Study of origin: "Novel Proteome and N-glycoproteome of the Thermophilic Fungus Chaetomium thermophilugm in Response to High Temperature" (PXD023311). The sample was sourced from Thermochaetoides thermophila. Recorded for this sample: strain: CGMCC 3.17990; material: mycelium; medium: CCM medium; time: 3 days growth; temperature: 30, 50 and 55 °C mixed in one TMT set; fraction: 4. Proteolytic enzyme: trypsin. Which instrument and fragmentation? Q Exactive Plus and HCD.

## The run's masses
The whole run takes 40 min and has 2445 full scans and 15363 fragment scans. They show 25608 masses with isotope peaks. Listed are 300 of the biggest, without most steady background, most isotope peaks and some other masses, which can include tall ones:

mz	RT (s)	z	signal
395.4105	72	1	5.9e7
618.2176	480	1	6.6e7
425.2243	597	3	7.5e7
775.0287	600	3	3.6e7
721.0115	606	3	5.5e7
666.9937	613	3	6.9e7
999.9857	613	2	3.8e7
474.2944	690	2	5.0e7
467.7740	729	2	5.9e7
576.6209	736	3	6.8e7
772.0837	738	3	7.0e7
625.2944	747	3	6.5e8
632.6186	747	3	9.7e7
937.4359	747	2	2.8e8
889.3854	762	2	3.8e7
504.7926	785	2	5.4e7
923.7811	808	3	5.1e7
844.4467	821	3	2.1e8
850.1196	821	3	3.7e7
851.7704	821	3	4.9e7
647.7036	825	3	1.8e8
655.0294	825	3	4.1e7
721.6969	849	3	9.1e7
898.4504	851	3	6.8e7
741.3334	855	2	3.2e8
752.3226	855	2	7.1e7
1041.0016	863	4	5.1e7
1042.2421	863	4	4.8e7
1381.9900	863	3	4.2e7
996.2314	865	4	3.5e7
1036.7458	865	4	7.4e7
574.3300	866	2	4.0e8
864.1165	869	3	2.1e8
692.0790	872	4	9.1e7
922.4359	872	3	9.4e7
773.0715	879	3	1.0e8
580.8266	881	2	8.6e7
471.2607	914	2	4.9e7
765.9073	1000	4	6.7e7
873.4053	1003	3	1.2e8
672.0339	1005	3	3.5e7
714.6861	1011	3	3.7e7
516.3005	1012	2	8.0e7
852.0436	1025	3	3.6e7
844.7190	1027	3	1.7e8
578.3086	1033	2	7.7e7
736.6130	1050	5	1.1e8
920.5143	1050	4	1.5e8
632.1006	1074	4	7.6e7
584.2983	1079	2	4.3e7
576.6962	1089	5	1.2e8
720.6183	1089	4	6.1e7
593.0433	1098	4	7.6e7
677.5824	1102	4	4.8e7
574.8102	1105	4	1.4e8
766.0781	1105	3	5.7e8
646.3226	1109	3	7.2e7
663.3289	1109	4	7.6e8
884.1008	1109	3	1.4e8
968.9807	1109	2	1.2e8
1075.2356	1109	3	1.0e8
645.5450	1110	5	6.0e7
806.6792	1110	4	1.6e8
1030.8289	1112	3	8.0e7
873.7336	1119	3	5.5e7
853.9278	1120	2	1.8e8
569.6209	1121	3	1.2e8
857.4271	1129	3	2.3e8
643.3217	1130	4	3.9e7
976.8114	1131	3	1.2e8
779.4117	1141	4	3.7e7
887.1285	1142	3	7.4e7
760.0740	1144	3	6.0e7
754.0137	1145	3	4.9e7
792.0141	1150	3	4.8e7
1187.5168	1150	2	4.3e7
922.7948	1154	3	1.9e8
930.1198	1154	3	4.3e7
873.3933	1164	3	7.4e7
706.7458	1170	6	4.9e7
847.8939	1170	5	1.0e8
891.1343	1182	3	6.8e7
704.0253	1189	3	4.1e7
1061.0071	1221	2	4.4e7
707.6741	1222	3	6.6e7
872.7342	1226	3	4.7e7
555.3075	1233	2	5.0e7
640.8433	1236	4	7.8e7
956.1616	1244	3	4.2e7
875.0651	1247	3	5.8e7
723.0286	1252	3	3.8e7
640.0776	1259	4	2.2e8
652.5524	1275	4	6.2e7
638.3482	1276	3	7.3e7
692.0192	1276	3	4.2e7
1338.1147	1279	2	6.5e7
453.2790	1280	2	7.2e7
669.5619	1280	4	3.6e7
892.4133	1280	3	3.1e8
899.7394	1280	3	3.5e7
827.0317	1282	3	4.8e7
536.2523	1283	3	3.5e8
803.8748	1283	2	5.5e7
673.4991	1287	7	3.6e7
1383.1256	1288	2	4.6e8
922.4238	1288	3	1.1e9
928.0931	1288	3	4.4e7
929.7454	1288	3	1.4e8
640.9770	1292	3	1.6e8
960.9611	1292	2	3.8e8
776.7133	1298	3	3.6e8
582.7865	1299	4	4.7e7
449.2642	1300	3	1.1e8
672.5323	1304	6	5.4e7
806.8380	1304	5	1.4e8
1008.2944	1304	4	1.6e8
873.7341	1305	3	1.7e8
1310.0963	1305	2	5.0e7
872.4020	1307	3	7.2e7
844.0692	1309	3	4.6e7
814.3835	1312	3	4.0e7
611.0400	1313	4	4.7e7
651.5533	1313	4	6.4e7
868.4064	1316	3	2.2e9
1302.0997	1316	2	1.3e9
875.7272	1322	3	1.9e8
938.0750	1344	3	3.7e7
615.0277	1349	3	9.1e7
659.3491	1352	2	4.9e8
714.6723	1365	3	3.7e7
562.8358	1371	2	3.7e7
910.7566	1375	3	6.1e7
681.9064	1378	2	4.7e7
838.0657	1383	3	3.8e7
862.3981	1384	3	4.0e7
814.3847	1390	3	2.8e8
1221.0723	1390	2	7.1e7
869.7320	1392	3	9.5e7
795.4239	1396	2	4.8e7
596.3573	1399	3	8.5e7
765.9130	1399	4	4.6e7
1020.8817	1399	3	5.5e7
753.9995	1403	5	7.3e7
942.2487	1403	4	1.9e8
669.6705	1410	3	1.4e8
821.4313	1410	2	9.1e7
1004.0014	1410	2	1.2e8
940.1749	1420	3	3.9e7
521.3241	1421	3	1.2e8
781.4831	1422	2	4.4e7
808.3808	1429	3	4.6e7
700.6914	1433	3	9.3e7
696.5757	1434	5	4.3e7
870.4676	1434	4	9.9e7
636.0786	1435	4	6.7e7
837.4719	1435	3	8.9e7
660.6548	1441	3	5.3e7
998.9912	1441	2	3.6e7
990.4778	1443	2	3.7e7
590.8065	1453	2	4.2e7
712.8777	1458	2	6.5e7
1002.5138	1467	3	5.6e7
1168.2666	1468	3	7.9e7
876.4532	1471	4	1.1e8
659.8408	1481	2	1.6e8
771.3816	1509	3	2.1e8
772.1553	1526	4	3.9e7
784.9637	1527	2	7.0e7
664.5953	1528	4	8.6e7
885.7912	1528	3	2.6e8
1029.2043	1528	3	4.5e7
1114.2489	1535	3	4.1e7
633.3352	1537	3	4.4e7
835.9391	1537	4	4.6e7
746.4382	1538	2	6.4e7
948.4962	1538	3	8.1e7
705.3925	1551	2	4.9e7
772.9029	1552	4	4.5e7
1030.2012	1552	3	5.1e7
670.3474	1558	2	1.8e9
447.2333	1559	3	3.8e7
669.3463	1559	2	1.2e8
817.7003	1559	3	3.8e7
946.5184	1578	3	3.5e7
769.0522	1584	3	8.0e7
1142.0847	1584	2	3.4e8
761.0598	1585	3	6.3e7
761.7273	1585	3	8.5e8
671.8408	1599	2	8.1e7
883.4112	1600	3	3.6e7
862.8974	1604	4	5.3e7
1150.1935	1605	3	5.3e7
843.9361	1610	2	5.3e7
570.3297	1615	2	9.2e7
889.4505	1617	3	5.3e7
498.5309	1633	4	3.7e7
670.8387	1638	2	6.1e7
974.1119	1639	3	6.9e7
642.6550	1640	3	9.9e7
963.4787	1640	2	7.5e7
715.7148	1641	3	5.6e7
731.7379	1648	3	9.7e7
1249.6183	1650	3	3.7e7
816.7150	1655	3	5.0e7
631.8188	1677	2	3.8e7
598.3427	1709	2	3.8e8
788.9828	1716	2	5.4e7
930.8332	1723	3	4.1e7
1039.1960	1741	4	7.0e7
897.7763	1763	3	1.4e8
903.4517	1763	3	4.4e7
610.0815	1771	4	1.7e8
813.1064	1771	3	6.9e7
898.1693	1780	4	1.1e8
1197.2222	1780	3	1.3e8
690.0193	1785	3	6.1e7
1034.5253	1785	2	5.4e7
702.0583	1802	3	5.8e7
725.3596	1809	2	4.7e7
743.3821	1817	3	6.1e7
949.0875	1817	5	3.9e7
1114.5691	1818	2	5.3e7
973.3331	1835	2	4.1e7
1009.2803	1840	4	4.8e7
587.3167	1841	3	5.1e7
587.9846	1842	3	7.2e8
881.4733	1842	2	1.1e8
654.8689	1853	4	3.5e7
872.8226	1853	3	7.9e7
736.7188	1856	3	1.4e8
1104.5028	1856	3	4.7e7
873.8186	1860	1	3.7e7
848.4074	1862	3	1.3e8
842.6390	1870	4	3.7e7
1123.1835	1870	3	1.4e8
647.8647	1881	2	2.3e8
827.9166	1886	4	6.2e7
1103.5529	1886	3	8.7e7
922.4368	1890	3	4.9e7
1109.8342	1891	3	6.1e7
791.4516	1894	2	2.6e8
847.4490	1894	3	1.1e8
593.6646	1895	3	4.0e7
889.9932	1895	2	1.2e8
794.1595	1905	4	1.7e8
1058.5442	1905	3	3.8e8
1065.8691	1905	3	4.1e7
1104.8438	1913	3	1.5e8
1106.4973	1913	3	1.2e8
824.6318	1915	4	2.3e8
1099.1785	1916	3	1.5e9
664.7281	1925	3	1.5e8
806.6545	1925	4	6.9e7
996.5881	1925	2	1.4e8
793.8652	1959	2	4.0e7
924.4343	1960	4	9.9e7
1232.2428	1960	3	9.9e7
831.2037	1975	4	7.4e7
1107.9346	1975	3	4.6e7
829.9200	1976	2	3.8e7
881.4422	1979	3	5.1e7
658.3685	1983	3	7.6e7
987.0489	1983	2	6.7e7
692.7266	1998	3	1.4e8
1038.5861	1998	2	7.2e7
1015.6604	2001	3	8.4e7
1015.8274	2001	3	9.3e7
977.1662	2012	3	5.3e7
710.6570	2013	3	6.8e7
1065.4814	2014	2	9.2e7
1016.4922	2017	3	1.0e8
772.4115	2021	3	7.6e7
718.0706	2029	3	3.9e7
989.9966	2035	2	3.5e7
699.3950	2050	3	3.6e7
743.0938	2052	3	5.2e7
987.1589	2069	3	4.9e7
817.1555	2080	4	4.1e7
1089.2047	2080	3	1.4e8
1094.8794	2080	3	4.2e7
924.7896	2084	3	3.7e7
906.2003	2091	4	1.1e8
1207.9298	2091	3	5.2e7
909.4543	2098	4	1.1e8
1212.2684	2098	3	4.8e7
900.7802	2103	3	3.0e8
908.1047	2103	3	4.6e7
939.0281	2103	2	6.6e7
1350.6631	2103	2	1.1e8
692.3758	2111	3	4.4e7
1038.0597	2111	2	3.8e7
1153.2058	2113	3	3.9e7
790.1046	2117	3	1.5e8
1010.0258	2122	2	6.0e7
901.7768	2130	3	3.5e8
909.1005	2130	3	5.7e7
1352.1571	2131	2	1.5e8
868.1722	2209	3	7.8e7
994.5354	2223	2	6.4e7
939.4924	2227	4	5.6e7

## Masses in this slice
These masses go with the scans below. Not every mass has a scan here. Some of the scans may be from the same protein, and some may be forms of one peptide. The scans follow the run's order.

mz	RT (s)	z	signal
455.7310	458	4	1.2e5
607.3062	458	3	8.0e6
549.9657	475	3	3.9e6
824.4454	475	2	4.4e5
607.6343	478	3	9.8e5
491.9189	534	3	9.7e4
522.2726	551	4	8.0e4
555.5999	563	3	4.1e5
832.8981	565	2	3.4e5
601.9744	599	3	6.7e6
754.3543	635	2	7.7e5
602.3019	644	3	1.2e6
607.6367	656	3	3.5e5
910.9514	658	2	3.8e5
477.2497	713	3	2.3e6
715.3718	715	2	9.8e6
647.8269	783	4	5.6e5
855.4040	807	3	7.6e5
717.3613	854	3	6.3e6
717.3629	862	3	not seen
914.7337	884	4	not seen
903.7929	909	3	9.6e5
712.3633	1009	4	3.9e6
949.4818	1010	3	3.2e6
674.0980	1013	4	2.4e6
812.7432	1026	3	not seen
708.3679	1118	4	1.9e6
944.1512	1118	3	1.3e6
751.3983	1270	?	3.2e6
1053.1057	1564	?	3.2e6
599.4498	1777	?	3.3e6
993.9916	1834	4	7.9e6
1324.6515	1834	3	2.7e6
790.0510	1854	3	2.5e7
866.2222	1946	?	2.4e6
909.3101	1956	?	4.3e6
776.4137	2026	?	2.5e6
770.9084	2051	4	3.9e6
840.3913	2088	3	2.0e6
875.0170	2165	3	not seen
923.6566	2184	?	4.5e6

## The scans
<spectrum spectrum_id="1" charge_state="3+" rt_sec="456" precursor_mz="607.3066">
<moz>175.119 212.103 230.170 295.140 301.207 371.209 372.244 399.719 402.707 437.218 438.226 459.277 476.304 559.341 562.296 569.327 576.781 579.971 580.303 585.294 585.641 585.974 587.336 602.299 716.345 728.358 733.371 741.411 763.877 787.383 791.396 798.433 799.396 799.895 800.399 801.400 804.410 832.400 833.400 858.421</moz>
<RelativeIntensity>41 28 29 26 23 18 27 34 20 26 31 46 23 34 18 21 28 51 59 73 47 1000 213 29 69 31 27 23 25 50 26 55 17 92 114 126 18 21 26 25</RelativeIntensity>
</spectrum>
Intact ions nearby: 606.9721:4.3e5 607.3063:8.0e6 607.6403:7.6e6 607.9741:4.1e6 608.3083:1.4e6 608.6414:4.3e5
Explained peaks: y1 175.12, int PGG 212.10, whole tag 230.17, b1 301.21, b2 372.24, y8(2+) 402.71, y9(2+) 438.23, b3 459.28, a4 559.34, b4-18 569.33, parent-64(3+) 585.97, b4 587.34, y7-17 716.35, y7 733.37, b6 741.41, y8-17 787.38, b7 798.43, y8 804.41, y9-17 858.42
Hits:
- (tmt)-AASQPGGM(ox)AAGSSGNRR (0.99)

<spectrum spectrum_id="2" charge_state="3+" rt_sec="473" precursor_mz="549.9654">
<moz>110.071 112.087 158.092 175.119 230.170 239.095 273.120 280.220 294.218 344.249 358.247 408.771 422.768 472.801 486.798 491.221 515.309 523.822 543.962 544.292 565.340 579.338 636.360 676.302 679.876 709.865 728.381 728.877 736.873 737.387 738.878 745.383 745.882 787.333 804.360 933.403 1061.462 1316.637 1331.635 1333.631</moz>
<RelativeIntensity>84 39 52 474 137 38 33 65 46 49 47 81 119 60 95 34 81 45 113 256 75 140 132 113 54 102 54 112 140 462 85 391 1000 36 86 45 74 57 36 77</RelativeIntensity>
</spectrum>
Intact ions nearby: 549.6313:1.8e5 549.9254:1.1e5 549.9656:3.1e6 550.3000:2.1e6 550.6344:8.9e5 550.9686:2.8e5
Explained peaks: immonium R-17 112.09, y1-17 158.09, y1 175.12, whole tag 230.17, y2-17 273.12, b1(2+) 294.22, b2(2+) 358.25, b3(2+) 422.77, b4(2+) 486.80, y4 491.22, b5(2+) 515.31, parent-18(3+) 543.96, parent-17(3+) 544.29, b6(2+) 579.34, b7(2+) 636.36, y6 676.30, b8(2+) 679.88, b9-18(2+) 728.38, b9-17(2+) 728.88, b9(2+) 737.39, y7-17 787.33, y7 804.36, y8 933.40, y9 1061.46
Hits:
- (tmt)-K(tmt)QEQGQNSDR (0.99)

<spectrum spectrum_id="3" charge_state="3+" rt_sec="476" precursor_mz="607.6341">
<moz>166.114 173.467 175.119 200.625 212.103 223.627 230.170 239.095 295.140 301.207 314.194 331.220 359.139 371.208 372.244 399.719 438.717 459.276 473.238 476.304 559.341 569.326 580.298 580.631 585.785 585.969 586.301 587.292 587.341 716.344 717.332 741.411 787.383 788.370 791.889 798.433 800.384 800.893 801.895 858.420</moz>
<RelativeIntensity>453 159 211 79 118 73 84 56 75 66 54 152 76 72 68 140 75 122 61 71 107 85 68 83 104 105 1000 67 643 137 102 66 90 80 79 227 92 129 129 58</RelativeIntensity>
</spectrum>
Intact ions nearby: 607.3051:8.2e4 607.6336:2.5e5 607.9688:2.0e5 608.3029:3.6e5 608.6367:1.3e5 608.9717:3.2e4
Relative to scan 1, the neutral mass is about 0.98 Da heavier. Shared peaks include that scan's b1, b2, b3, b6, b7 and y1. Shifted by that mass, divided by the ion's charge: scan 1's y9(2+) to 438.72.
Explained peaks: y2(2+) 166.11, y1 175.12, int PGG 212.10, y3(2+) 223.63, whole tag 230.17, b1 301.21, y2-17 314.19, y2 331.22, int PGGM(ox) 359.14, b2 372.24, y9(2+) 438.72, b3 459.28, b4-18 569.33, parent-64(3+) 586.30, y7-18 716.34, y7-17 717.33, b6 741.41, y8-18 787.38, y8-17 788.37, b7 798.43, y9-18 858.42
Hits:
- (tmt)-AASQPGGM(ox)AAGSSGN(deam)RR (0.98)

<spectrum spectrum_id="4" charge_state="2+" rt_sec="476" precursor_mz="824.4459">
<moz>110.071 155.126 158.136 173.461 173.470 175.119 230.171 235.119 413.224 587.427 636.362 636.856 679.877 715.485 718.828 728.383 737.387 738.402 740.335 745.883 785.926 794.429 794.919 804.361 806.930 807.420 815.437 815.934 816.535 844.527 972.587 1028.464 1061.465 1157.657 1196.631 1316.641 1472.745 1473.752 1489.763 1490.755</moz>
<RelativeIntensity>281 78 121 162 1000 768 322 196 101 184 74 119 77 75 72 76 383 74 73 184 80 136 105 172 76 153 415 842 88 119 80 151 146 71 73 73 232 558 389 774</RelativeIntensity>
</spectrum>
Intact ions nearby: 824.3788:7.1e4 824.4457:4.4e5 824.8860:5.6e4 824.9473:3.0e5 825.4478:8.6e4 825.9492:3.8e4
Same neutral mass as scan 2, at another charge and at about the same time. Recurring here: that scan's b7(2+), b8(2+), b9(2+), y1, y7 and y9.
Explained peaks: y1 175.12, whole tag 230.17, b1 587.43, b7(2+) 636.36, b8(2+) 679.88, b2 715.49, b9-18(2+) 728.38, b9(2+) 737.39, y7 804.36, parent-18(2+) 815.44, parent-17(2+) 815.93, a3 816.54, b3 844.53, b4 972.59, y9 1061.47, b6 1157.66, b9 1473.75
Hits:
- (tmt)-K(tmt)QEQGQNSDR (0.99)

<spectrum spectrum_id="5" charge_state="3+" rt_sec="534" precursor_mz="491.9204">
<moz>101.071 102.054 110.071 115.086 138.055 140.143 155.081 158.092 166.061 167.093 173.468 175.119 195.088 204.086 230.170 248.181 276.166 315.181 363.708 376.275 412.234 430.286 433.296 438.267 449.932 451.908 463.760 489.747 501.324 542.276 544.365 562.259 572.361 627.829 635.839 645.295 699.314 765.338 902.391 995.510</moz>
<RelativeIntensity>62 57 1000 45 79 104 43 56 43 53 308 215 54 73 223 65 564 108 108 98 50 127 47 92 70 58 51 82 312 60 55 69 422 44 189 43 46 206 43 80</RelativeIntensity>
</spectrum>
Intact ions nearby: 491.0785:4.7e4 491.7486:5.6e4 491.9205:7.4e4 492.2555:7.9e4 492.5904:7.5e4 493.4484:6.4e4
Explained peaks: no ion series assigned
Hits: not identified

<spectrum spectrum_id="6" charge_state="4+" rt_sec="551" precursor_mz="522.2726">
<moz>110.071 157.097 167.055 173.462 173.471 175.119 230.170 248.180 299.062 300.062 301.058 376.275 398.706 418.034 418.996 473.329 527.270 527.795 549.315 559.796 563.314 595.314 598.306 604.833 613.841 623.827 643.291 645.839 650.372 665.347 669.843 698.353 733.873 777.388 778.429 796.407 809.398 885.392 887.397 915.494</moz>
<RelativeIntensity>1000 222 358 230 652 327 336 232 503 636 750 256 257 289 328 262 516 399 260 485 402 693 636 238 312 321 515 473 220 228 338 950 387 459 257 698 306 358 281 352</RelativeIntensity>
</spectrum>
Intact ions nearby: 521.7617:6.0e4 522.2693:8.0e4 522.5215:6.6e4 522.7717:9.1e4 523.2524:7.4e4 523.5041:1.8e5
Explained peaks: immonium H 110.07, y1 175.12, whole tag 230.17, y7(2+) 398.71, y4 527.27, b8(2+) 559.80, b9(2+) 595.31, y5 598.31, b10(2+) 645.84, y15(2+) 777.39, y7 796.41
Hits:
- (tmt)-M(ox)RPINSSSATPTASHQR (0.90)

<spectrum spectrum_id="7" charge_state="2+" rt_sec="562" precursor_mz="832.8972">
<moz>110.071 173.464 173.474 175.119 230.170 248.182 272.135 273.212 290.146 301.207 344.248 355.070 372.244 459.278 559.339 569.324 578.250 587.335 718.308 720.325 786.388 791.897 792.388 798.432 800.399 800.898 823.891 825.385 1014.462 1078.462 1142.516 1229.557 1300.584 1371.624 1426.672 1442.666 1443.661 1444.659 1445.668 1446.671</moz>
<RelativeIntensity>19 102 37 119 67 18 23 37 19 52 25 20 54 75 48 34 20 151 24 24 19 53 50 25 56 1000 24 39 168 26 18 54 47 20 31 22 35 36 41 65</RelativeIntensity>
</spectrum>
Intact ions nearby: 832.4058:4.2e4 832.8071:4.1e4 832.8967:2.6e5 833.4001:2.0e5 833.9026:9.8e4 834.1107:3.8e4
Relative to scan 3, the neutral mass is about 156.10 Da lighter. Recurring here: scan 3's b1, b2, b3, b7 and y1.
Explained peaks: y1 175.12, whole tag 230.17, y2-18 272.14, a1 273.21, y2 290.15, b1 301.21, a2 344.25, b2 372.24, b3 459.28, a4 559.34, b4-18 569.32, y6 578.25, b4 587.34, y8 720.33, b7 798.43, parent-64(2+) 800.90, parent-18(2+) 823.89, y12-64 1014.46, y12 1078.46, y13-64 1142.52, y14-64 1229.56, y15-64 1300.58, b15-64 1426.67
Hits:
- (tmt)-AASQPGGM(ox)AAGSSGN(deam)R (0.95)

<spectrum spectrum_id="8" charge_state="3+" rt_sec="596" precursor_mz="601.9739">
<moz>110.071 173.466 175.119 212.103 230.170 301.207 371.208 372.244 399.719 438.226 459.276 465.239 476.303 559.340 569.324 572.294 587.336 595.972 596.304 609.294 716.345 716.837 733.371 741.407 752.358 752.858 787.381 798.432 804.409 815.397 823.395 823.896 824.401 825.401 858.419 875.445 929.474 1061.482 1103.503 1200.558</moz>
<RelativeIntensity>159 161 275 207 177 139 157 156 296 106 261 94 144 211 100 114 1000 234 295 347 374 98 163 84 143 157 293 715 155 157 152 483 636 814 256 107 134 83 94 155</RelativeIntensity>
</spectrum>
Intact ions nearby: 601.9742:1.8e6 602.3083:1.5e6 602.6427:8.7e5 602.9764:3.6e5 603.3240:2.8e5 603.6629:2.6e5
Against scan 1, this peptide measures about 16.00 Da lighter. The peaks in common include that scan's b3, b4, b6, b7, y1, y7, y8 and y9(2+).
Explained peaks: y1 175.12, int PGG 212.10, whole tag 230.17, b1 301.21, b2 372.24, y9(2+) 438.23, b3 459.28, a4 559.34, b4-18 569.32, y5-17 572.29, b4 587.34, parent-18(3+) 595.97, parent-17(3+) 596.30, y13(2+) 609.29, y7-17 716.35, y15(2+) 716.84, y7 733.37, b6 741.41, y16(2+) 752.36, y16(2+) iso1 752.86, y8-17 787.38, b7 798.43, y8 804.41, b16(2+) 815.40, y9-17 858.42, y9 875.45, b8 929.47, y12-17 1103.50, y13-17 1200.56
Hits:
- (tmt)-AASQPGGMAAGSSGNRR (0.99)

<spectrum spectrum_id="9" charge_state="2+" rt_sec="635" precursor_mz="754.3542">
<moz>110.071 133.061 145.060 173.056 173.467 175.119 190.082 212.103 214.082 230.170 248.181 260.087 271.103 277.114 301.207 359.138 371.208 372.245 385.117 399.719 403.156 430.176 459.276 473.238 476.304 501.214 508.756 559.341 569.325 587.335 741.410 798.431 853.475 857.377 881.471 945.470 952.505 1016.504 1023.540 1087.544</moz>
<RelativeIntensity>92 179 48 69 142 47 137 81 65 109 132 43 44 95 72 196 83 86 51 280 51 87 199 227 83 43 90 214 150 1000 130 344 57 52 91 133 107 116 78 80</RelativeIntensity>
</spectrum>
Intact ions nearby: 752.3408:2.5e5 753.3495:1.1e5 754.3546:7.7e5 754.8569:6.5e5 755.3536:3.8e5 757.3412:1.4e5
Against scan 1, this peptide measures about 312.20 Da lighter. The peaks in common include that scan's b1, b2, b3, b4, b6 and b7.
Explained peaks: y1 133.06, int GS 145.06, y2-17 173.06, y2 190.08, int PGG 212.10, whole tag 230.17, y3-17 260.09, y3 277.11, b1 301.21, int PGGM(ox) 359.14, b2 372.25, y5-18 403.16, int PGGM(ox)A 430.18, b3 459.28, int PGGM(ox)AA 501.21, a4 559.34, b4-18 569.33, b4 587.34, b6 741.41, b7 798.43, y11-64 857.38, b8-64 881.47, b8 945.47, b9-64 952.51, b9 1016.50, b10-64 1023.54, b10 1087.54
Hits:
- (tmt)-AASQPGGM(ox)AAGSSGN (0.99)

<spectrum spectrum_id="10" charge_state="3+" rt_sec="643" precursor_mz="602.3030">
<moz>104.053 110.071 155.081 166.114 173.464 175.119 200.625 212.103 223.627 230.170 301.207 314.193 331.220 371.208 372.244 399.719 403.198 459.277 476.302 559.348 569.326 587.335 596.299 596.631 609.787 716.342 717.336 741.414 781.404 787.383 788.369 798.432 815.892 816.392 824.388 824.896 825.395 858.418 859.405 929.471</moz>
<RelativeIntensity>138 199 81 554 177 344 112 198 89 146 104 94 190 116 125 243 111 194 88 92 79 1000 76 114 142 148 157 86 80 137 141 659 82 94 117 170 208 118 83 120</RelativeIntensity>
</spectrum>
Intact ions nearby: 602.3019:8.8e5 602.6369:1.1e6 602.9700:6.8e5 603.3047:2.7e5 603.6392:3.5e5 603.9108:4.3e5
Compared with scan 8, this peptide measures about 0.99 Da heavier. The peaks in common include scan 8's b1, b2, b3, b4, b6, b7, b8 and y1. Shifted by that mass, divided by the ion's charge: scan 8's b16(2+) to 815.89, y13(2+) to 609.79, y15(2+) to 717.34.
Explained peaks: immonium M 104.05, int PG 155.08, y2(2+) 166.11, y1 175.12, int PGG 212.10, y3(2+) 223.63, whole tag 230.17, b1 301.21, y2-17 314.19, y2 331.22, b2 372.24, y8(2+) 403.20, b3 459.28, b4-18 569.33, b4 587.34, parent-18(3+) 596.30, parent-17(3+) 596.63, y13(2+) 609.79, y7-18 716.34, y15(2+) 717.34, b6 741.41, b7-17 781.40, y8-18 787.38, y8-17 788.37, b7 798.43, b16(2+) 815.89, b16(2+) iso1 816.39, y9-18 858.42, y9-17 859.41, b8 929.47
Hits:
- (tmt)-AASQPGGMAAGSSGN(deam)RR (0.99)

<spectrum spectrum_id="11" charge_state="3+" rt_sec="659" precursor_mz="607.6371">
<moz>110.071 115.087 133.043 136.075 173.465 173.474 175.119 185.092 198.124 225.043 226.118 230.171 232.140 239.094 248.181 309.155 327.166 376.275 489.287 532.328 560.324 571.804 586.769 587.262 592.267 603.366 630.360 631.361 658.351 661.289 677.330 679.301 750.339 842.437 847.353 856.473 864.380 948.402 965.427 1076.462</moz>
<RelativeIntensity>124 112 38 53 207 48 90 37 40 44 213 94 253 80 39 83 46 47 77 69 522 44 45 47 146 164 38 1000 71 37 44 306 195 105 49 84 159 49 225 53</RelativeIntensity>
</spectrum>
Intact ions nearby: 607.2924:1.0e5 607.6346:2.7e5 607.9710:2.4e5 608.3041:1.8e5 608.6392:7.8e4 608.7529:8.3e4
Explained peaks: y1 175.12, int PQ-28 198.12, int PQ 226.12, whole tag 230.17, y2 232.14, int PQT-18 309.16, int PQT 327.17, b3 489.29, a4 532.33, b4 560.32, y12-18(2+) 586.77, y12-17(2+) 587.26, y6 592.27, a5 603.37, b5 631.36, y7-18 661.29, y7 679.30, y8 750.34, y9-17 847.35, b7 856.47, y9 864.38, y10-17 948.40, y10 965.43, y11-17 1076.46
Hits:
- (tmt)-TGTAAPQTNASSSADGR (0.99)

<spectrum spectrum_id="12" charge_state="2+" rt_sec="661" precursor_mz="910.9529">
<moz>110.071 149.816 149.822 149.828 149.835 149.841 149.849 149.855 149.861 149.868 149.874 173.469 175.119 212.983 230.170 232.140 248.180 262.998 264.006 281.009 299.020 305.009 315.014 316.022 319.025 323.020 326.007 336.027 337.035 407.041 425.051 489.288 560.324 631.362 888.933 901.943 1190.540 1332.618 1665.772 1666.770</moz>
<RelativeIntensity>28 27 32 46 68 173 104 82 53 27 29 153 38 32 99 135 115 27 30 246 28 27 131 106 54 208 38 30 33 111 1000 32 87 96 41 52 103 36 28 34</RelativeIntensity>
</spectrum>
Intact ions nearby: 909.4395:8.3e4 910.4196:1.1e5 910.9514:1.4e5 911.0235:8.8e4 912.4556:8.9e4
Same neutral mass as scan 11, at another charge and at about the same time. Shared peaks include that scan's b3, b4, b5, y1 and y2.
Explained peaks: y1 175.12, whole tag 230.17, y2 232.14, b3 489.29, b4 560.32, b5 631.36, parent-18(2+) 901.94, y12 1190.54, y14 1332.62
Hits:
- (tmt)-TGTAAPQTNASSSADGR (0.90)

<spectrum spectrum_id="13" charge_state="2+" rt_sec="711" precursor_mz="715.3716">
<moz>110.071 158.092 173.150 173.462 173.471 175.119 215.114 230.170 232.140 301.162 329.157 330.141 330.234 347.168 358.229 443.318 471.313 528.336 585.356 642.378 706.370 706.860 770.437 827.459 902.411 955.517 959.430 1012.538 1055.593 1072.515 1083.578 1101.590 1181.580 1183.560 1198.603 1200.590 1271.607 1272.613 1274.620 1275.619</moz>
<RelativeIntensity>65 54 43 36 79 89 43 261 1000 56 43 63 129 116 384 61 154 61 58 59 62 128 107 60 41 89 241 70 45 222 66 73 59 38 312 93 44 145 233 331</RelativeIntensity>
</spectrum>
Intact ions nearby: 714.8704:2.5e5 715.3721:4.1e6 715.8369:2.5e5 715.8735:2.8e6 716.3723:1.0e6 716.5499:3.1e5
Explained peaks: y1-17 158.09, y1 175.12, y2-17 215.11, whole tag 230.17, y2 232.14, y3-18 329.16, y3-17 330.14, a1 330.23, y3 347.17, b1 358.23, a2 443.32, b2 471.31, b3 528.34, b4 585.36, b5 642.38, parent-18(2+) 706.37, parent-17(2+) 706.86, b6 770.44, b7 827.46, y10 902.41, b8 955.52, y11 959.43, b9 1012.54, y12 1072.52, b10 1083.58, b11-17 1181.58, b11 1198.60
Hits:
- (tmt)-QIGGGQGQGAN(deam)GR (0.99)

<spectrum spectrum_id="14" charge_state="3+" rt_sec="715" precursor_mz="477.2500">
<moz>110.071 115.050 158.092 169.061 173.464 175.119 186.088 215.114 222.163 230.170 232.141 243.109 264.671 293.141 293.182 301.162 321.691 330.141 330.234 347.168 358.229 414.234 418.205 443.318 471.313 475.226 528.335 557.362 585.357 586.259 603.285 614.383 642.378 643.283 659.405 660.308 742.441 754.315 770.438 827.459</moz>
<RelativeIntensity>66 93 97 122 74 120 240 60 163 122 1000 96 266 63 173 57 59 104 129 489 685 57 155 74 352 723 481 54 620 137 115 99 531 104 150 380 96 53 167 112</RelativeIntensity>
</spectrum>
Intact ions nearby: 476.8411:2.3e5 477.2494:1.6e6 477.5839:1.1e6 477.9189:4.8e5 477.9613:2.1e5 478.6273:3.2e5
The same neutral mass as scan 13, at another charge and at about the same time. Recurring here: scan 13's b3, b4, b5, b6, b7, y1, y2 and y3.
Explained peaks: int GG 115.05, y1-17 158.09, y1 175.12, int GQ 186.09, y2-17 215.11, whole tag 230.17, y2 232.14, int GGQ 243.11, y3-17 330.14, a1 330.23, y3 347.17, b1 358.23, y4 418.21, a2 443.32, b2 471.31, y5 475.23, b3 528.34, a4 557.36, b4 585.36, y6-17 586.26, y6 603.29, a5 614.38, b5 642.38, y7-17 643.28, y7 660.31, a6 742.44, b6 770.44, b7 827.46
Hits:
- (tmt)-QIGGGQGQGAN(deam)GR (0.99)

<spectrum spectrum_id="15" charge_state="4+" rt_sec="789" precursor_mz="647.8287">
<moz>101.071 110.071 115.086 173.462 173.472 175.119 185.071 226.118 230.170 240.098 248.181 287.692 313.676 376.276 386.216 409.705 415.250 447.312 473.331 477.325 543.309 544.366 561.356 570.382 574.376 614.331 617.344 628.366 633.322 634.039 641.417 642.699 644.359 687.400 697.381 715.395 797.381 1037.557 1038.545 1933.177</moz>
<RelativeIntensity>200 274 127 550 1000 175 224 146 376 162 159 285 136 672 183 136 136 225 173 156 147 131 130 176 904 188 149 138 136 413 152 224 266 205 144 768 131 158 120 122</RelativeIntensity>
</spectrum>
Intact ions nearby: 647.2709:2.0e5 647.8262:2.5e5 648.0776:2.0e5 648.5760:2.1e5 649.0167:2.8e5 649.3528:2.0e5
Explained peaks: immonium Q 101.07, immonium H 110.07, whole tag 230.17, y3(2+) 287.69, y1 376.28, y2 477.33, y3 574.38, b3 633.32, b4-64 697.38
Hits:
- (tmt)-M(ox)QQQGAMGHPQAM(ox)GQATPTK(tmt) (0.35)
- (tmt)-M(ox)QQQGAM(ox)GHPQAMGQATPTK(tmt) (0.25)
- something unlisted (0.40)

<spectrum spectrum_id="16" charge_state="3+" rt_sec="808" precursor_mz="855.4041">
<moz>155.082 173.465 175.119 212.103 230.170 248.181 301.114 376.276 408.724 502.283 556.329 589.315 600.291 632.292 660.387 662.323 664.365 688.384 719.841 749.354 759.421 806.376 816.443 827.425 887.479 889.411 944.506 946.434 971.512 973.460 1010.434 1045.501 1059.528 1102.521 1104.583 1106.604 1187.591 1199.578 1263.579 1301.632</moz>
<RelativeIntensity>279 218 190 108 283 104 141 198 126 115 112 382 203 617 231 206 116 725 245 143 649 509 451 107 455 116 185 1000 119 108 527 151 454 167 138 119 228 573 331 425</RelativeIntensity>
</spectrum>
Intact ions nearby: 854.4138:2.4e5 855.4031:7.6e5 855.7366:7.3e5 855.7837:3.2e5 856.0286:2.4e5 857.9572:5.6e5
Explained peaks: int PG 155.08, y1 175.12, int NP 212.10, whole tag 230.17, int GDQ 301.11, b3 502.28, b4 589.32, y13-64(2+) 600.29, y13(2+) 632.29, a5 660.39, y6 662.32, b5 688.38, y7 749.35, b6 759.42, y8 806.38, b7 816.44, b8 887.48, y9-64 889.41, b9 944.51, y10-64 946.43, y10 1010.43, y11-64 1045.50, b10 1059.53, y12-64 1102.52, b11 1187.59, y13-64 1199.58, y13 1263.58, b12 1301.63
Hits:
- (tmt)-TGNSVAGAGDQNPGVGM(ox)GSGSSQQR (0.99)

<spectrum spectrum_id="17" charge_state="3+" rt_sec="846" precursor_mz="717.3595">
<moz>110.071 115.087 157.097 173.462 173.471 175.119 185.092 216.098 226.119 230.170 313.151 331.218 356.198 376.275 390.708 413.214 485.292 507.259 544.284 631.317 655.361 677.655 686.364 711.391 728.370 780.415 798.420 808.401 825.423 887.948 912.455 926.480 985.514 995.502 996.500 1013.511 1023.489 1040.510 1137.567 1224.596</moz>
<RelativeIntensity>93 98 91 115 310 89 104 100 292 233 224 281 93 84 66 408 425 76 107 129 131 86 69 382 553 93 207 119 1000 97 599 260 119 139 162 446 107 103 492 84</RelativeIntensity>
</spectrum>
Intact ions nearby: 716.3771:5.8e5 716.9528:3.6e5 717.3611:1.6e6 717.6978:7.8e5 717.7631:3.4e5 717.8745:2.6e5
Explained peaks: int SP-28 157.10, y1 175.12, int SP 185.09, int SQ 216.10, int PQ 226.12, whole tag 230.17, int QSP 313.15, b1 331.22, y8(2+) 413.21, b3 485.29, int PQSPP 507.26, y5 544.28, y6 631.32, b5 711.39, y7 728.37, b6-18 780.42, b6 798.42, y8-17 808.40, y8 825.42, y9 912.46, b7 926.48, a8 985.51, b8-18 995.50, b8-18 iso1 996.50, b8 1013.51, y10-17 1023.49, y10 1040.51, y11 1137.57, y12 1224.60
Hits:
- (tmt)-TPGPESQSPQSPPSGPTNR (0.99)

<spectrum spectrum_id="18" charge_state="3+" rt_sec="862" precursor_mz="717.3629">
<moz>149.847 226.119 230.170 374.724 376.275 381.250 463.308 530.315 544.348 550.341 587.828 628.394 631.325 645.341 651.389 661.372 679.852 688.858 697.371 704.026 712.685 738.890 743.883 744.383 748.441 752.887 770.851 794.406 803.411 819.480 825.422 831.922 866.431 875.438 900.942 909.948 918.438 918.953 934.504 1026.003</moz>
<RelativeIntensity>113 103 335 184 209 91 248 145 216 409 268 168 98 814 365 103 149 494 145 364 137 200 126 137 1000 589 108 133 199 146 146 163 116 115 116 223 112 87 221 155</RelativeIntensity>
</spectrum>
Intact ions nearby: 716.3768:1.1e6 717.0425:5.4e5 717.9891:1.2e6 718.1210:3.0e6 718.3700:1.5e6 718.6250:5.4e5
Explained peaks: whole tag 230.17, y6 631.33, y8 825.42
Hits:
- (tmt)-TPGPESQSPQSPPSGPTNR (0.60)
- (tmt)-HSSHSHSSSRHRSTSSR at M+1 (0.10)
- something unlisted (0.30)

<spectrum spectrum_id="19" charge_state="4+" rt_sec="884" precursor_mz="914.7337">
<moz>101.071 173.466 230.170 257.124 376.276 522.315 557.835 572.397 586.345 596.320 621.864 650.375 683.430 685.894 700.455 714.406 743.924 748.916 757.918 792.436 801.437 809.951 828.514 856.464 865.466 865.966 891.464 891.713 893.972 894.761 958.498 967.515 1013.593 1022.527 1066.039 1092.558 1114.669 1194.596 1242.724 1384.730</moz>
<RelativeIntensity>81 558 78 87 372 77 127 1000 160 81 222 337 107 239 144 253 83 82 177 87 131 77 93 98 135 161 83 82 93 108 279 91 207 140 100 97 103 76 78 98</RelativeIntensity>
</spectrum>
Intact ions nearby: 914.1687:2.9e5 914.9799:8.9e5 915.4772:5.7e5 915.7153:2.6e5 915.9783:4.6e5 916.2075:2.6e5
Explained peaks: immonium Q 101.07, whole tag 230.17, int QQ 257.12, y1 376.28, b7(2+) 522.32, b8(2+) 557.84, y3 572.40, b9(2+) 586.35, b10(2+) 621.86, b11(2+) 650.38, y4-17 683.43, b12(2+) 685.89, y4 700.46, b13(2+) 714.41, b14-18(2+) 748.92, b14(2+) 757.92, b15-18(2+) 792.44, b15(2+) 801.44, y5 828.51, b16-18(2+) 856.46, b16(2+) 865.47, b16(2+) iso1 865.97, b17(2+) 893.97, b18(2+) 958.50, y7 1013.59, b19(2+) 1022.53, b20(2+) 1066.04, b21-18(2+) 1092.56, b8 1114.67, b10 1242.72
Hits:
- (tmt)-K(tmt)AEGAGAAGAGAGSSQGEQSAANGAQGQQQPVK(tmt) (0.99)

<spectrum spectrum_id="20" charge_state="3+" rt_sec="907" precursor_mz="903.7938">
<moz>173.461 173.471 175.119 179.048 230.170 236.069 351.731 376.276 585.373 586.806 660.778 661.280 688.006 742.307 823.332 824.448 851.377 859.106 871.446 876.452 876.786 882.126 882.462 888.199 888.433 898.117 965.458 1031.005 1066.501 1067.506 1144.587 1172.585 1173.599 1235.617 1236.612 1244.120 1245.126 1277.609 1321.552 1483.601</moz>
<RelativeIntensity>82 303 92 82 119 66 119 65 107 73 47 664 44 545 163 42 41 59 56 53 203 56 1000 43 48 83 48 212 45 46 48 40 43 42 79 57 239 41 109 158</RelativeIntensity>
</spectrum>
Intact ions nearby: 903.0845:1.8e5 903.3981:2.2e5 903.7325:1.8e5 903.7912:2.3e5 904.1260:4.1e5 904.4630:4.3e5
Explained peaks: y1 175.12, whole tag 230.17, y5-64 585.37, parent-64(3+) 882.46, parent-17(3+) 898.12, y8 965.46, b14(2+) 1031.01, y10 1236.61
Hits:
- (tmt)-K(tmt)QEQGQNSDRDSNDILM(ox)TR (0.60)
- something unlisted (0.40)

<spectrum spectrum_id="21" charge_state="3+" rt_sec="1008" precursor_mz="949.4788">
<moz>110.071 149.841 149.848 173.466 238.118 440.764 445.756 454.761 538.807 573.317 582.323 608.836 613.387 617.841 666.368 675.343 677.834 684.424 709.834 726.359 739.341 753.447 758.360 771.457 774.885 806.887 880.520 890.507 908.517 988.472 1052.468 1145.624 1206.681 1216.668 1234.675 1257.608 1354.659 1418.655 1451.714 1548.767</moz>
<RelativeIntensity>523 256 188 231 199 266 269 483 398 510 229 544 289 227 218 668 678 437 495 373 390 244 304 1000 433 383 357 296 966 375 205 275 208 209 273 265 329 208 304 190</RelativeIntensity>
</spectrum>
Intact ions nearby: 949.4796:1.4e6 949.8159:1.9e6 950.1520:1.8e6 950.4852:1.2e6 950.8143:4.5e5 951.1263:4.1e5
Explained peaks: immonium H 110.07, b7-18(2+) 445.76, b7(2+) 454.76, b9(2+) 538.81, b10-18(2+) 573.32, b10(2+) 582.32, b11-18(2+) 608.84, b4 613.39, b11(2+) 617.84, b12(2+) 666.37, y7-64 675.34, y14-64(2+) 677.83, b5 684.42, y14(2+) 709.83, y15-64(2+) 726.36, y7 739.34, b6-18 753.45, y15(2+) 758.36, b6 771.46, y16-64(2+) 774.89, y16(2+) 806.89, a7 880.52, b7-18 890.51, b7 908.52, y10-64 988.47, y10 1052.47, b10-18 1145.62, a11 1206.68, b11-18 1216.67, b11 1234.68, y13-64 1257.61, y14-64 1354.66, y14 1418.66, y15-64 1451.71, y16-64 1548.77
Hits:
- (tmt)-ALAQASHPASAPPPPTAPTN(deam)GTTSAM(ox)R (0.90)

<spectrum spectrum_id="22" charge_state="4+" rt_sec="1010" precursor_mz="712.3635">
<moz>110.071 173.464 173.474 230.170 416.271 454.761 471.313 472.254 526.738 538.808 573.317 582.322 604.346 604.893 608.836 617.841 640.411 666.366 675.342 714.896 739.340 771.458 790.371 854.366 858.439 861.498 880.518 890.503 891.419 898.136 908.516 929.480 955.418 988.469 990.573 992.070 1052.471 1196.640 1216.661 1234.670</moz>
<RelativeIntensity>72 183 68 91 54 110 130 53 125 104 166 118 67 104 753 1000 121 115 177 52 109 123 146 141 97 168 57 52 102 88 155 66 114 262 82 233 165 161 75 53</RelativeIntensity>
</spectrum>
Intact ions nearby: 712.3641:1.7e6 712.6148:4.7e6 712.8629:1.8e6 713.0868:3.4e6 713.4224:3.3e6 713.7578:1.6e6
The same neutral mass as scan 21, in a different charge state and at about the same time. The peaks in common include that scan's b7(2+), b9(2+), b10(2+), b11, b11(2+), b12(2+), y7 and y10.
Explained peaks: immonium H 110.07, whole tag 230.17, b7(2+) 454.76, y10(2+) 526.74, b9(2+) 538.81, b10-18(2+) 573.32, b10(2+) 582.32, b11-18(2+) 608.84, b11(2+) 617.84, b12(2+) 666.37, y7-64 675.34, b13(2+) 714.90, y7 739.34, b6 771.46, y8-64 790.37, y8 854.37, a7 880.52, b7-18 890.50, y9-64 891.42, b7 908.52, y9 955.42, y10-64 988.47, y10 1052.47, b11-18 1216.66, b11 1234.67
Hits:
- (tmt)-ALAQASHPASAPPPPTAPTN(deam)GTTSAM(ox)R (0.90)

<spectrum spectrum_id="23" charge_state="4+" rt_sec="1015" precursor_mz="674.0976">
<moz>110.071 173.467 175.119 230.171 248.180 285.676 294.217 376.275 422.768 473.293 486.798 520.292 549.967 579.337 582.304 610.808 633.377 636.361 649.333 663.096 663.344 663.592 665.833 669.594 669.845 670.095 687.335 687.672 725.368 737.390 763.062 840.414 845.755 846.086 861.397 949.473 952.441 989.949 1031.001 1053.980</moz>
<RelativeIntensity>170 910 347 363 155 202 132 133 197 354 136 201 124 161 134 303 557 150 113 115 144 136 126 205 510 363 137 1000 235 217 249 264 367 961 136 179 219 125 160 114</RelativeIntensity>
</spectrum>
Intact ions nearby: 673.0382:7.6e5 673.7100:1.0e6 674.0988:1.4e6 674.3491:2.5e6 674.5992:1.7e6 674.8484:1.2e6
Compared with scan 4, this peptide measures about 1045.48 Da heavier. Shared peaks include scan 4's b7(2+), b9(2+) and y1.
Explained peaks: y1 175.12, whole tag 230.17, b1(2+) 294.22, b3(2+) 422.77, b4(2+) 486.80, y4 520.29, b6(2+) 579.34, b11(3+) 582.30, y10(2+) 610.81, y5 633.38, b7(2+) 636.36, b13(3+) 649.33, parent-18(4+) 669.59, parent-17(4+) 669.85, parent-17(4+) iso1 670.10, b14(3+) 687.67, b15(3+) 725.37, b9(2+) 737.39, b16(3+) 763.06, y15(2+) 861.40, y8 949.47, y17(2+) 989.95, b14(2+) 1031.00, y18(2+) 1053.98
Hits:
- (tmt)-K(tmt)QEQGQNSDRDSNDILMTR (0.99)

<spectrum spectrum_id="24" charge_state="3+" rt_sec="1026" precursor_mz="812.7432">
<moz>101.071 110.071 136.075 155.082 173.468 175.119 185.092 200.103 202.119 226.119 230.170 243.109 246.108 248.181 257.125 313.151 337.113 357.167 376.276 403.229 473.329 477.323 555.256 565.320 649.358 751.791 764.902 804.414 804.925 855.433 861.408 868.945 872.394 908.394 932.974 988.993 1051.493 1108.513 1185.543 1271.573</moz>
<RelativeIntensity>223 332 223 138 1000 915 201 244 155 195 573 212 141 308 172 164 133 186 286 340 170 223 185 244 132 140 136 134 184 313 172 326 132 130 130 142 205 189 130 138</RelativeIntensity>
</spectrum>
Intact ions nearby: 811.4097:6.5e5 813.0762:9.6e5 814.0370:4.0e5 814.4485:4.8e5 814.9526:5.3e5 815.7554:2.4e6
Explained peaks: immonium Q 101.07, immonium H 110.07, y1 175.12, b2 185.09, y3(2+) 202.12, whole tag 230.17, b3 313.15, y3 403.23, b5 555.26, y12(2+) 764.90, y13-18(2+) 804.41, y7 855.43, y14-17(2+) 868.95, y15-17(2+) 932.97
Hits:
- (ac)-AAQNQQQPSGGK(tmt)DHLSDLDR (0.90)

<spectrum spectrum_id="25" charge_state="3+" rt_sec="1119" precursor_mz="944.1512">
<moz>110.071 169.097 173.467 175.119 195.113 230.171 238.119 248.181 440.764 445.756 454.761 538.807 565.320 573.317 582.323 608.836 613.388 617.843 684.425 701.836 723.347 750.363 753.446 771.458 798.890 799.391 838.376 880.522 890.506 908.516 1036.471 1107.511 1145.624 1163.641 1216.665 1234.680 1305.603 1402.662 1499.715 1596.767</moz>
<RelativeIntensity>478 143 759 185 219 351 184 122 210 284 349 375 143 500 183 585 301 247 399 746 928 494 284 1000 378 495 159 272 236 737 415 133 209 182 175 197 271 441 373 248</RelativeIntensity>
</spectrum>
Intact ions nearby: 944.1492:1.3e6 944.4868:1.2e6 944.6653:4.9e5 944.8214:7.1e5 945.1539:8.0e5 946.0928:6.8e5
Relative to scan 21, the neutral mass is about 15.98 Da lighter. Recurring here: scan 21's b5, b6, b7, b7(2+), b9(2+), b10(2+), b11 and b11(2+). Moved by the same mass, divided by the ion's charge: that scan's y7 to 723.35, y10 to 1036.47, y14 to 1402.66, y14(2+) to 701.84, y15(2+) to 750.36.
Explained peaks: immonium H 110.07, int PA 169.10, y1 175.12, int PP 195.11, whole tag 230.17, b7-18(2+) 445.76, b7(2+) 454.76, b9(2+) 538.81, b10-18(2+) 573.32, b10(2+) 582.32, b11-18(2+) 608.84, b4 613.39, b11(2+) 617.84, b5 684.43, y14(2+) 701.84, y7 723.35, y15(2+) 750.36, b6-18 753.45, b6 771.46, y16(2+) 798.89, y16(2+) iso1 799.39, y8 838.38, a7 880.52, b7-18 890.51, b7 908.52, y10 1036.47, y11 1107.51, b10-18 1145.62, b10 1163.64, b11-18 1216.67, b11 1234.68, y13 1305.60, y14 1402.66, y15 1499.72, y16 1596.77
Hits:
- (tmt)-ALAQASHPASAPPPPTAPTN(deam)GTTSAMR (0.98)

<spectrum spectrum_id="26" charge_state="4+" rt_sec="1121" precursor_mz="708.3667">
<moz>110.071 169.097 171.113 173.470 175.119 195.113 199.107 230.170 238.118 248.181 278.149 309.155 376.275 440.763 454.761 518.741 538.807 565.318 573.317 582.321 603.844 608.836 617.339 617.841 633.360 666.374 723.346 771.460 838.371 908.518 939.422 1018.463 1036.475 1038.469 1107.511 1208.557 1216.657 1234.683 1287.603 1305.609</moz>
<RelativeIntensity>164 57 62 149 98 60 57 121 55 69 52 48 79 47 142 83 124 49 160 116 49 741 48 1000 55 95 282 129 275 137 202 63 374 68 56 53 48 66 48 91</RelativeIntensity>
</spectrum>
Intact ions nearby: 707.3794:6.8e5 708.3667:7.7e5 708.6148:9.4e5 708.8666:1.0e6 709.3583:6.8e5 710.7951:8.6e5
Same neutral mass as scan 25, at another charge and at about the same time. The peaks in common include that scan's b11, b11(2+), y1, y7, y8, y10, y11 and y13.
Explained peaks: immonium H 110.07, int PA 169.10, int PT-28 171.11, y1 175.12, int PP 195.11, int PT 199.11, whole tag 230.17, b7(2+) 454.76, y10(2+) 518.74, b9(2+) 538.81, b10-18(2+) 573.32, b10(2+) 582.32, b11-18(2+) 608.84, b11(2+) 617.84, b12(2+) 666.37, y7 723.35, b6 771.46, y8 838.37, b7 908.52, y9 939.42, y10-18 1018.46, y10 1036.48, y11 1107.51, y12 1208.56, b11-18 1216.66, b11 1234.68, y13-18 1287.60, y13 1305.61
Hits:
- (tmt)-ALAQASHPASAPPPPTAPTN(deam)GTTSAMR (0.98)

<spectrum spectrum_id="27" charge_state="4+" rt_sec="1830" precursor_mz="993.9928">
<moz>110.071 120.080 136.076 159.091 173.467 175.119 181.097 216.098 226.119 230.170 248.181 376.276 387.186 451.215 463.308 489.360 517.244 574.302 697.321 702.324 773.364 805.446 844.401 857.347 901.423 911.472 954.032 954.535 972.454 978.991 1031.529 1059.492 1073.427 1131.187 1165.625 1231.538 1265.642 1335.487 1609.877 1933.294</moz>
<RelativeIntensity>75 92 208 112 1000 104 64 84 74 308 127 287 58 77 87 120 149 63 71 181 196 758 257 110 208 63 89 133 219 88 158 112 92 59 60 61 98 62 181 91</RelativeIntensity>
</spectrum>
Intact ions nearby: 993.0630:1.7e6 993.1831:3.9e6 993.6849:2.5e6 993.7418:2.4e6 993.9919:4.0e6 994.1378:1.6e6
Explained peaks: immonium H 110.07, int NT 216.10, whole tag 230.17, y1 376.28, y2 489.36, b3 517.24, int PPLHE 574.30, b5 702.32, b6 773.36, y12(2+) 805.45, b7 844.40, b8 901.42, y15(2+) 954.03, y15(2+) iso1 954.54, b9 972.45, b10 1059.49, y8 1165.63, b12 1231.54, y12 1609.88
Hits:
- (tmt)-GDN(deam)GQAAGASGDSGSGSAANTTPTVPPLHEMTSDILK(tmt) at M+2 (0.90)

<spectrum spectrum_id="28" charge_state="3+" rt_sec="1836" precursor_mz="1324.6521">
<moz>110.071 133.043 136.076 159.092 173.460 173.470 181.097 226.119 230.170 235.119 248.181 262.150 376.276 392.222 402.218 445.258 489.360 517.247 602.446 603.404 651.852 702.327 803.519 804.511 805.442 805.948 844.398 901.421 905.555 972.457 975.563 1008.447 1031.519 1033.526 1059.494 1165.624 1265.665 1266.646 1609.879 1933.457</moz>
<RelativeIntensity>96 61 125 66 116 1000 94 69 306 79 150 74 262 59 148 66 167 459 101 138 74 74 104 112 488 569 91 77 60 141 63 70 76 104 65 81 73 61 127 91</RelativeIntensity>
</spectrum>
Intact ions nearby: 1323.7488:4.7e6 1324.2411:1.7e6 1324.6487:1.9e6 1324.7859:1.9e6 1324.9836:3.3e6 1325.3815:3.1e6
Explained peaks: immonium H 110.07, whole tag 230.17, y1 376.28, b2 402.22, int PPLH 445.26, y2 489.36, b3 517.25, y3 602.45, y9(2+) 651.85, b5 702.33, y5 804.51, y12(2+) 805.44, y12(2+) iso1 805.95, b7 844.40, b8 901.42, y6 905.56, b9 972.46, b10 1059.49, y8 1165.62, y12 1609.88
Hits:
- (tmt)-GDN(deam)GQAAGASGDSGSGSAANTTPTVPPLHEMTSDILK(tmt) at M+1 (0.85)
- (tmt)-GDN(deam)GQAAGASGDSGSGSAAN(deam)TTPTVPPLHEMTSDILK(tmt) (0.05)

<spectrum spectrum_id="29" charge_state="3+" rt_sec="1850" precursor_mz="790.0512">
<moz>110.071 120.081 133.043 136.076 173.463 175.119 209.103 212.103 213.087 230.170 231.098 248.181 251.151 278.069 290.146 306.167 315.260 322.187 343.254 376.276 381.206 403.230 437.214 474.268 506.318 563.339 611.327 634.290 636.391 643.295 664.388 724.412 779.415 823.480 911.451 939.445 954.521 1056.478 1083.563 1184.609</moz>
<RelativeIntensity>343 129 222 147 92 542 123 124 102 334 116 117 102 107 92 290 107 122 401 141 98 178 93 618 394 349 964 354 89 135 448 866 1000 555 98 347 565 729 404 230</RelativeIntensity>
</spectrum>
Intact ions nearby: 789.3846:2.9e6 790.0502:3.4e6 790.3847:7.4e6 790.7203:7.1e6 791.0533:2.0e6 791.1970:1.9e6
Explained peaks: immonium H 110.07, immonium C(cam) 133.04, immonium Y 136.08, y1 175.12, int HA 209.10, int TE-18 213.09, whole tag 230.17, int TE 231.10, int IH 251.15, y2 290.15, y5(2+) 306.17, a1 315.26, int IHA 322.19, b1 343.25, y3 403.23, int HAID 437.21, y4 474.27, b2 506.32, b3 563.34, y5 611.33, a4 636.39, b4 664.39, y6 724.41, b5 779.42, y7 823.48, a6 911.45, b6 939.45, y8 954.52, y9 1083.56, y10 1184.61
Hits:
- (tmt)-LYGTDC(cam)N(deam)QTEMVIHAIDR at M+2 (0.35)
- (tmt)-LYGTDC(cam)NQ(deam)TEMVIHAIDR at M+2 (0.25)
- (tmt)-LYGTDC(cam)NQTEMVIHAIDR at M+3 (0.25)

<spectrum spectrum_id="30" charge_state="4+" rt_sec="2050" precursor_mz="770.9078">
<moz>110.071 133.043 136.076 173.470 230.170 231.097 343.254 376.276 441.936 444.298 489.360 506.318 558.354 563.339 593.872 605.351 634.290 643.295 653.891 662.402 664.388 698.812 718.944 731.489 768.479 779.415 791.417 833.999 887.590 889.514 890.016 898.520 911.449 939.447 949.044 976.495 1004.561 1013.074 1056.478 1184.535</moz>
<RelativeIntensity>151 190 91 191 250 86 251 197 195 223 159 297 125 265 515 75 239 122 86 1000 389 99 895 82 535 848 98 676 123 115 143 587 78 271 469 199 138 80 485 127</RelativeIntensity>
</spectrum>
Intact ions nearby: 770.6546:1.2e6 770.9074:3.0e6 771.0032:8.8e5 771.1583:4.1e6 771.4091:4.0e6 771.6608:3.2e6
Explained peaks: immonium H 110.07, immonium C(cam) 133.04, immonium Y 136.08, whole tag 230.17, int TE 231.10, b1 343.25, y1 376.28, y9(3+) 441.94, y5(2+) 444.30, y2 489.36, b2 506.32, y7(2+) 558.35, b3 563.34, y8(2+) 593.87, y9-17(2+) 653.89, y9(2+) 662.40, b4 664.39, y10(2+) 718.94, y4 731.49, y11(2+) 768.48, b5 779.42, y12(2+) 834.00, y5 887.59, y13-18(2+) 889.51, y13-18(2+) iso1 890.02, y13(2+) 898.52, a6 911.45, b6 939.45, y14(2+) 949.04, y15-17(2+) 1004.56, y15(2+) 1013.07
Hits:
- (tmt)-LYGTDC(cam)NQTEMVIHAIDRLELK(tmt) at M+3 (0.50)
- (tmt)-LYGTDC(cam)N(deam)QTEMVIHAIDRLELK(tmt) at M+2 (0.45)
- (tmt)-LYGTDC(cam)NQ(deam)TEMVIHAIDRLELK(tmt) at M+2 (0.05)

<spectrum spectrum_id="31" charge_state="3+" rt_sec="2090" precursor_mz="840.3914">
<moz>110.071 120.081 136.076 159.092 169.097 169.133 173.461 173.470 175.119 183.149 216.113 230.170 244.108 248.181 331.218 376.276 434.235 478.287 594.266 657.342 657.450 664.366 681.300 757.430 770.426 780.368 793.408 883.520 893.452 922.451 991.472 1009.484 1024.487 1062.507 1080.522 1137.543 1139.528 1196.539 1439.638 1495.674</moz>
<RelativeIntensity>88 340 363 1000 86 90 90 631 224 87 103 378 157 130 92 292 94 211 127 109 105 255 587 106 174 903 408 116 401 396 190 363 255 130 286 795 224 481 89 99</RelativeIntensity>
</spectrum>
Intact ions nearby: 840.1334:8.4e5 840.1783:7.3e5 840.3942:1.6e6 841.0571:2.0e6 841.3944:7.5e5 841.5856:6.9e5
Explained peaks: immonium F 120.08, immonium W 159.09, y1 175.12, int GW-28 216.11, whole tag 230.17, int GW 244.11, b1 331.22, y4 434.24, b2 478.29, y5 594.27, b3 664.37, y6 681.30, y7 780.37, b4 793.41, y8 893.45, b5 922.45, b6-18 991.47, b6 1009.48, y9 1024.49, b7-18 1062.51, b7 1080.52, b8 1137.54, y10 1139.53, y11 1196.54, y13 1439.64, b11 1495.67
Hits:
- (tmt)-TFWEESAGWGDMIVSC(cam)TSAR (0.99)

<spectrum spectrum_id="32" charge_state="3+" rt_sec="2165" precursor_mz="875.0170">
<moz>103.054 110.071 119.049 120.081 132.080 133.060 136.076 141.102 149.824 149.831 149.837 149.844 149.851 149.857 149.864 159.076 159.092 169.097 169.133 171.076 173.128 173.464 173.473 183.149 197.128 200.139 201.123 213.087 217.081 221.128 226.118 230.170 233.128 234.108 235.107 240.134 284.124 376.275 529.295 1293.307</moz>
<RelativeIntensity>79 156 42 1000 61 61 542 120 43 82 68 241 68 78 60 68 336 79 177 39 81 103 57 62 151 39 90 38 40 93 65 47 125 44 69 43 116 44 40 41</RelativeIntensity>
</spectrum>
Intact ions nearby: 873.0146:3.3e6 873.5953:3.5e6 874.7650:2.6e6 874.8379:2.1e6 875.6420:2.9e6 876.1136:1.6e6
Explained peaks: no ion series assigned
Hits: no peptide assigned

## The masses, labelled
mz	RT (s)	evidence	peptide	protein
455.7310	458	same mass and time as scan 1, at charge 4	(tmt)-AASQPGGM(ox)AAGSSGNRR	ER membrane protein SH3 (G0SGN8)
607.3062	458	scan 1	(tmt)-AASQPGGM(ox)AAGSSGNRR	ER membrane protein SH3 (G0SGN8)
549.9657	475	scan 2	(tmt)-K(tmt)QEQGQNSDR	pyridoxal kinase (G0SF71)
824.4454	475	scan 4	(tmt)-K(tmt)QEQGQNSDR	pyridoxal kinase (G0SF71)
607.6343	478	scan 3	(tmt)-AASQPGGM(ox)AAGSSGN(deam)RR	ER membrane protein SH3 (G0SGN8)
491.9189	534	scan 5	unknown	-
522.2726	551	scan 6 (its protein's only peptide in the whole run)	(tmt)-M(ox)RPINSSSATPTASHQR	Uncharacterized protein (G0S4S8) (rests on one peptide)
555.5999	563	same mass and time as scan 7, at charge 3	(tmt)-AASQPGGM(ox)AAGSSGN(deam)R	ER membrane protein SH3 (G0SGN8)
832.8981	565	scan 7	(tmt)-AASQPGGM(ox)AAGSSGN(deam)R	ER membrane protein SH3 (G0SGN8)
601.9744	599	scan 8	(tmt)-AASQPGGMAAGSSGNRR	ER membrane protein SH3 (G0SGN8)
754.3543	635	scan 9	(tmt)-AASQPGGM(ox)AAGSSGN	ER membrane protein SH3 (G0SGN8)
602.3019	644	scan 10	(tmt)-AASQPGGMAAGSSGN(deam)RR	ER membrane protein SH3 (G0SGN8)
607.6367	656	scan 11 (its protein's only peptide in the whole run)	(tmt)-TGTAAPQTNASSSADGR	RING-type E3 ubiquitin transferase (G0S013) (rests on one peptide)
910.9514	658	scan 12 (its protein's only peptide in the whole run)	(tmt)-TGTAAPQTNASSSADGR	RING-type E3 ubiquitin transferase (G0S013) (rests on one peptide)
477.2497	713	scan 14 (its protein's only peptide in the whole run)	(tmt)-QIGGGQGQGAN(deam)GR	non-specific serine/threonine protein kinase (G0SDV7) (rests on one peptide)
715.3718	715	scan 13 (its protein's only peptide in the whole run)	(tmt)-QIGGGQGQGAN(deam)GR	non-specific serine/threonine protein kinase (G0SDV7) (rests on one peptide)
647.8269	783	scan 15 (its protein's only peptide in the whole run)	(tmt)-M(ox)QQQGAMGHPQAM(ox)GQATPTK(tmt) (only a guess)	ARID domain-containing protein (G0S385), if the peptide is right (rests on one peptide)
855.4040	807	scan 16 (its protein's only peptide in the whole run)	(tmt)-TGNSVAGAGDQNPGVGM(ox)GSGSSQQR	Uncharacterized protein (G0S0C3) (rests on one peptide)
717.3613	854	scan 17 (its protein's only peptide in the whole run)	(tmt)-TPGPESQSPQSPPSGPTNR	PH domain-containing protein (G0S0E0) (rests on one peptide)
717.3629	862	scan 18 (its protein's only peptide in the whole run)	(tmt)-TPGPESQSPQSPPSGPTNR (uncertain)	PH domain-containing protein (G0S0E0), if the peptide is right (rests on one peptide)
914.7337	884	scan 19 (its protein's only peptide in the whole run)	(tmt)-K(tmt)AEGAGAAGAGAGSSQGEQSAANGAQGQQQPVK(tmt)	RNI-like protein (G0SEG1) (rests on one peptide)
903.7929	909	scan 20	(tmt)-K(tmt)QEQGQNSDRDSNDILM(ox)TR (uncertain)	pyridoxal kinase (G0SF71), if the peptide is right
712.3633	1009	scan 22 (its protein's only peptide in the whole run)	(tmt)-ALAQASHPASAPPPPTAPTN(deam)GTTSAM(ox)R	Putative wiskott-aldrich syndrome protein (G0S173) (rests on one peptide)
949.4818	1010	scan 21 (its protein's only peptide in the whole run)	(tmt)-ALAQASHPASAPPPPTAPTN(deam)GTTSAM(ox)R	Putative wiskott-aldrich syndrome protein (G0S173) (rests on one peptide)
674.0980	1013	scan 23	(tmt)-K(tmt)QEQGQNSDRDSNDILMTR	pyridoxal kinase (G0SF71)
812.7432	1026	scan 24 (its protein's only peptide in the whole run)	(ac)-AAQNQQQPSGGK(tmt)DHLSDLDR	DUF3835 domain-containing protein (G0SF46) (rests on one peptide)
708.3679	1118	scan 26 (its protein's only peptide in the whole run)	(tmt)-ALAQASHPASAPPPPTAPTN(deam)GTTSAMR	Putative wiskott-aldrich syndrome protein (G0S173) (rests on one peptide)
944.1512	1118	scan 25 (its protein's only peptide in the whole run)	(tmt)-ALAQASHPASAPPPPTAPTN(deam)GTTSAMR	Putative wiskott-aldrich syndrome protein (G0S173) (rests on one peptide)
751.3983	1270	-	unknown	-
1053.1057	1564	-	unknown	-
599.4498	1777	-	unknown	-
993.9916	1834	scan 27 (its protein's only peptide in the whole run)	(tmt)-GDN(deam)GQAAGASGDSGSGSAANTTPTVPPLHEMTSDILK(tmt) at M+2	RNA binding protein (G0S4S5) (rests on one peptide)
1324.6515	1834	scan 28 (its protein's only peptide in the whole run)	(tmt)-GDN(deam)GQAAGASGDSGSGSAANTTPTVPPLHEMTSDILK(tmt) at M+1	RNA binding protein (G0S4S5) (rests on one peptide)
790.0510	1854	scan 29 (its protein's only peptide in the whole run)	(tmt)-LYGTDC(cam)N(deam)QTEMVIHAIDR at M+2 (uncertain)	glucan endo-1,3-beta-D-glucosidase (G0RZS2) (rests on one peptide)
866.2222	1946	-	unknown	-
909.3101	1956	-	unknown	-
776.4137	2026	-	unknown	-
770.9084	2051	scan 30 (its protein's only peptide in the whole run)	(tmt)-LYGTDC(cam)NQTEMVIHAIDRLELK(tmt) at M+3 (uncertain)	glucan endo-1,3-beta-D-glucosidase (G0RZS2) (rests on one peptide)
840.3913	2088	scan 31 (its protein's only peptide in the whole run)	(tmt)-TFWEESAGWGDMIVSC(cam)TSAR	Glycerol-3-phosphate dehydrogenase [NAD(+)] (G0SC59) (rests on one peptide)
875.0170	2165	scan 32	unknown	-
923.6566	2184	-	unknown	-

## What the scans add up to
- Scans 1, 3, 7, 8, 9 and 10: 3 peptides of ER membrane protein SH3 (CTHT_0067020, G0SGN8, Chaetomium thermophilum). These scans cover residues 132-148 of its 231 residues.
- Scans 2, 4 and 23: 2 peptides of pyridoxal kinase (CTHT_0061020, G0SF71, Chaetomium thermophilum). These scans cover residues 261-279 of its 392 residues. Scan 20 may belong here too.
- Scans 29 and 30: 2 peptides of glucan endo-1,3-beta-D-glucosidase (CTHT_0003990, G0RZS2, Chaetomium thermophilum). These scans cover residues 458-479 of its 716 residues.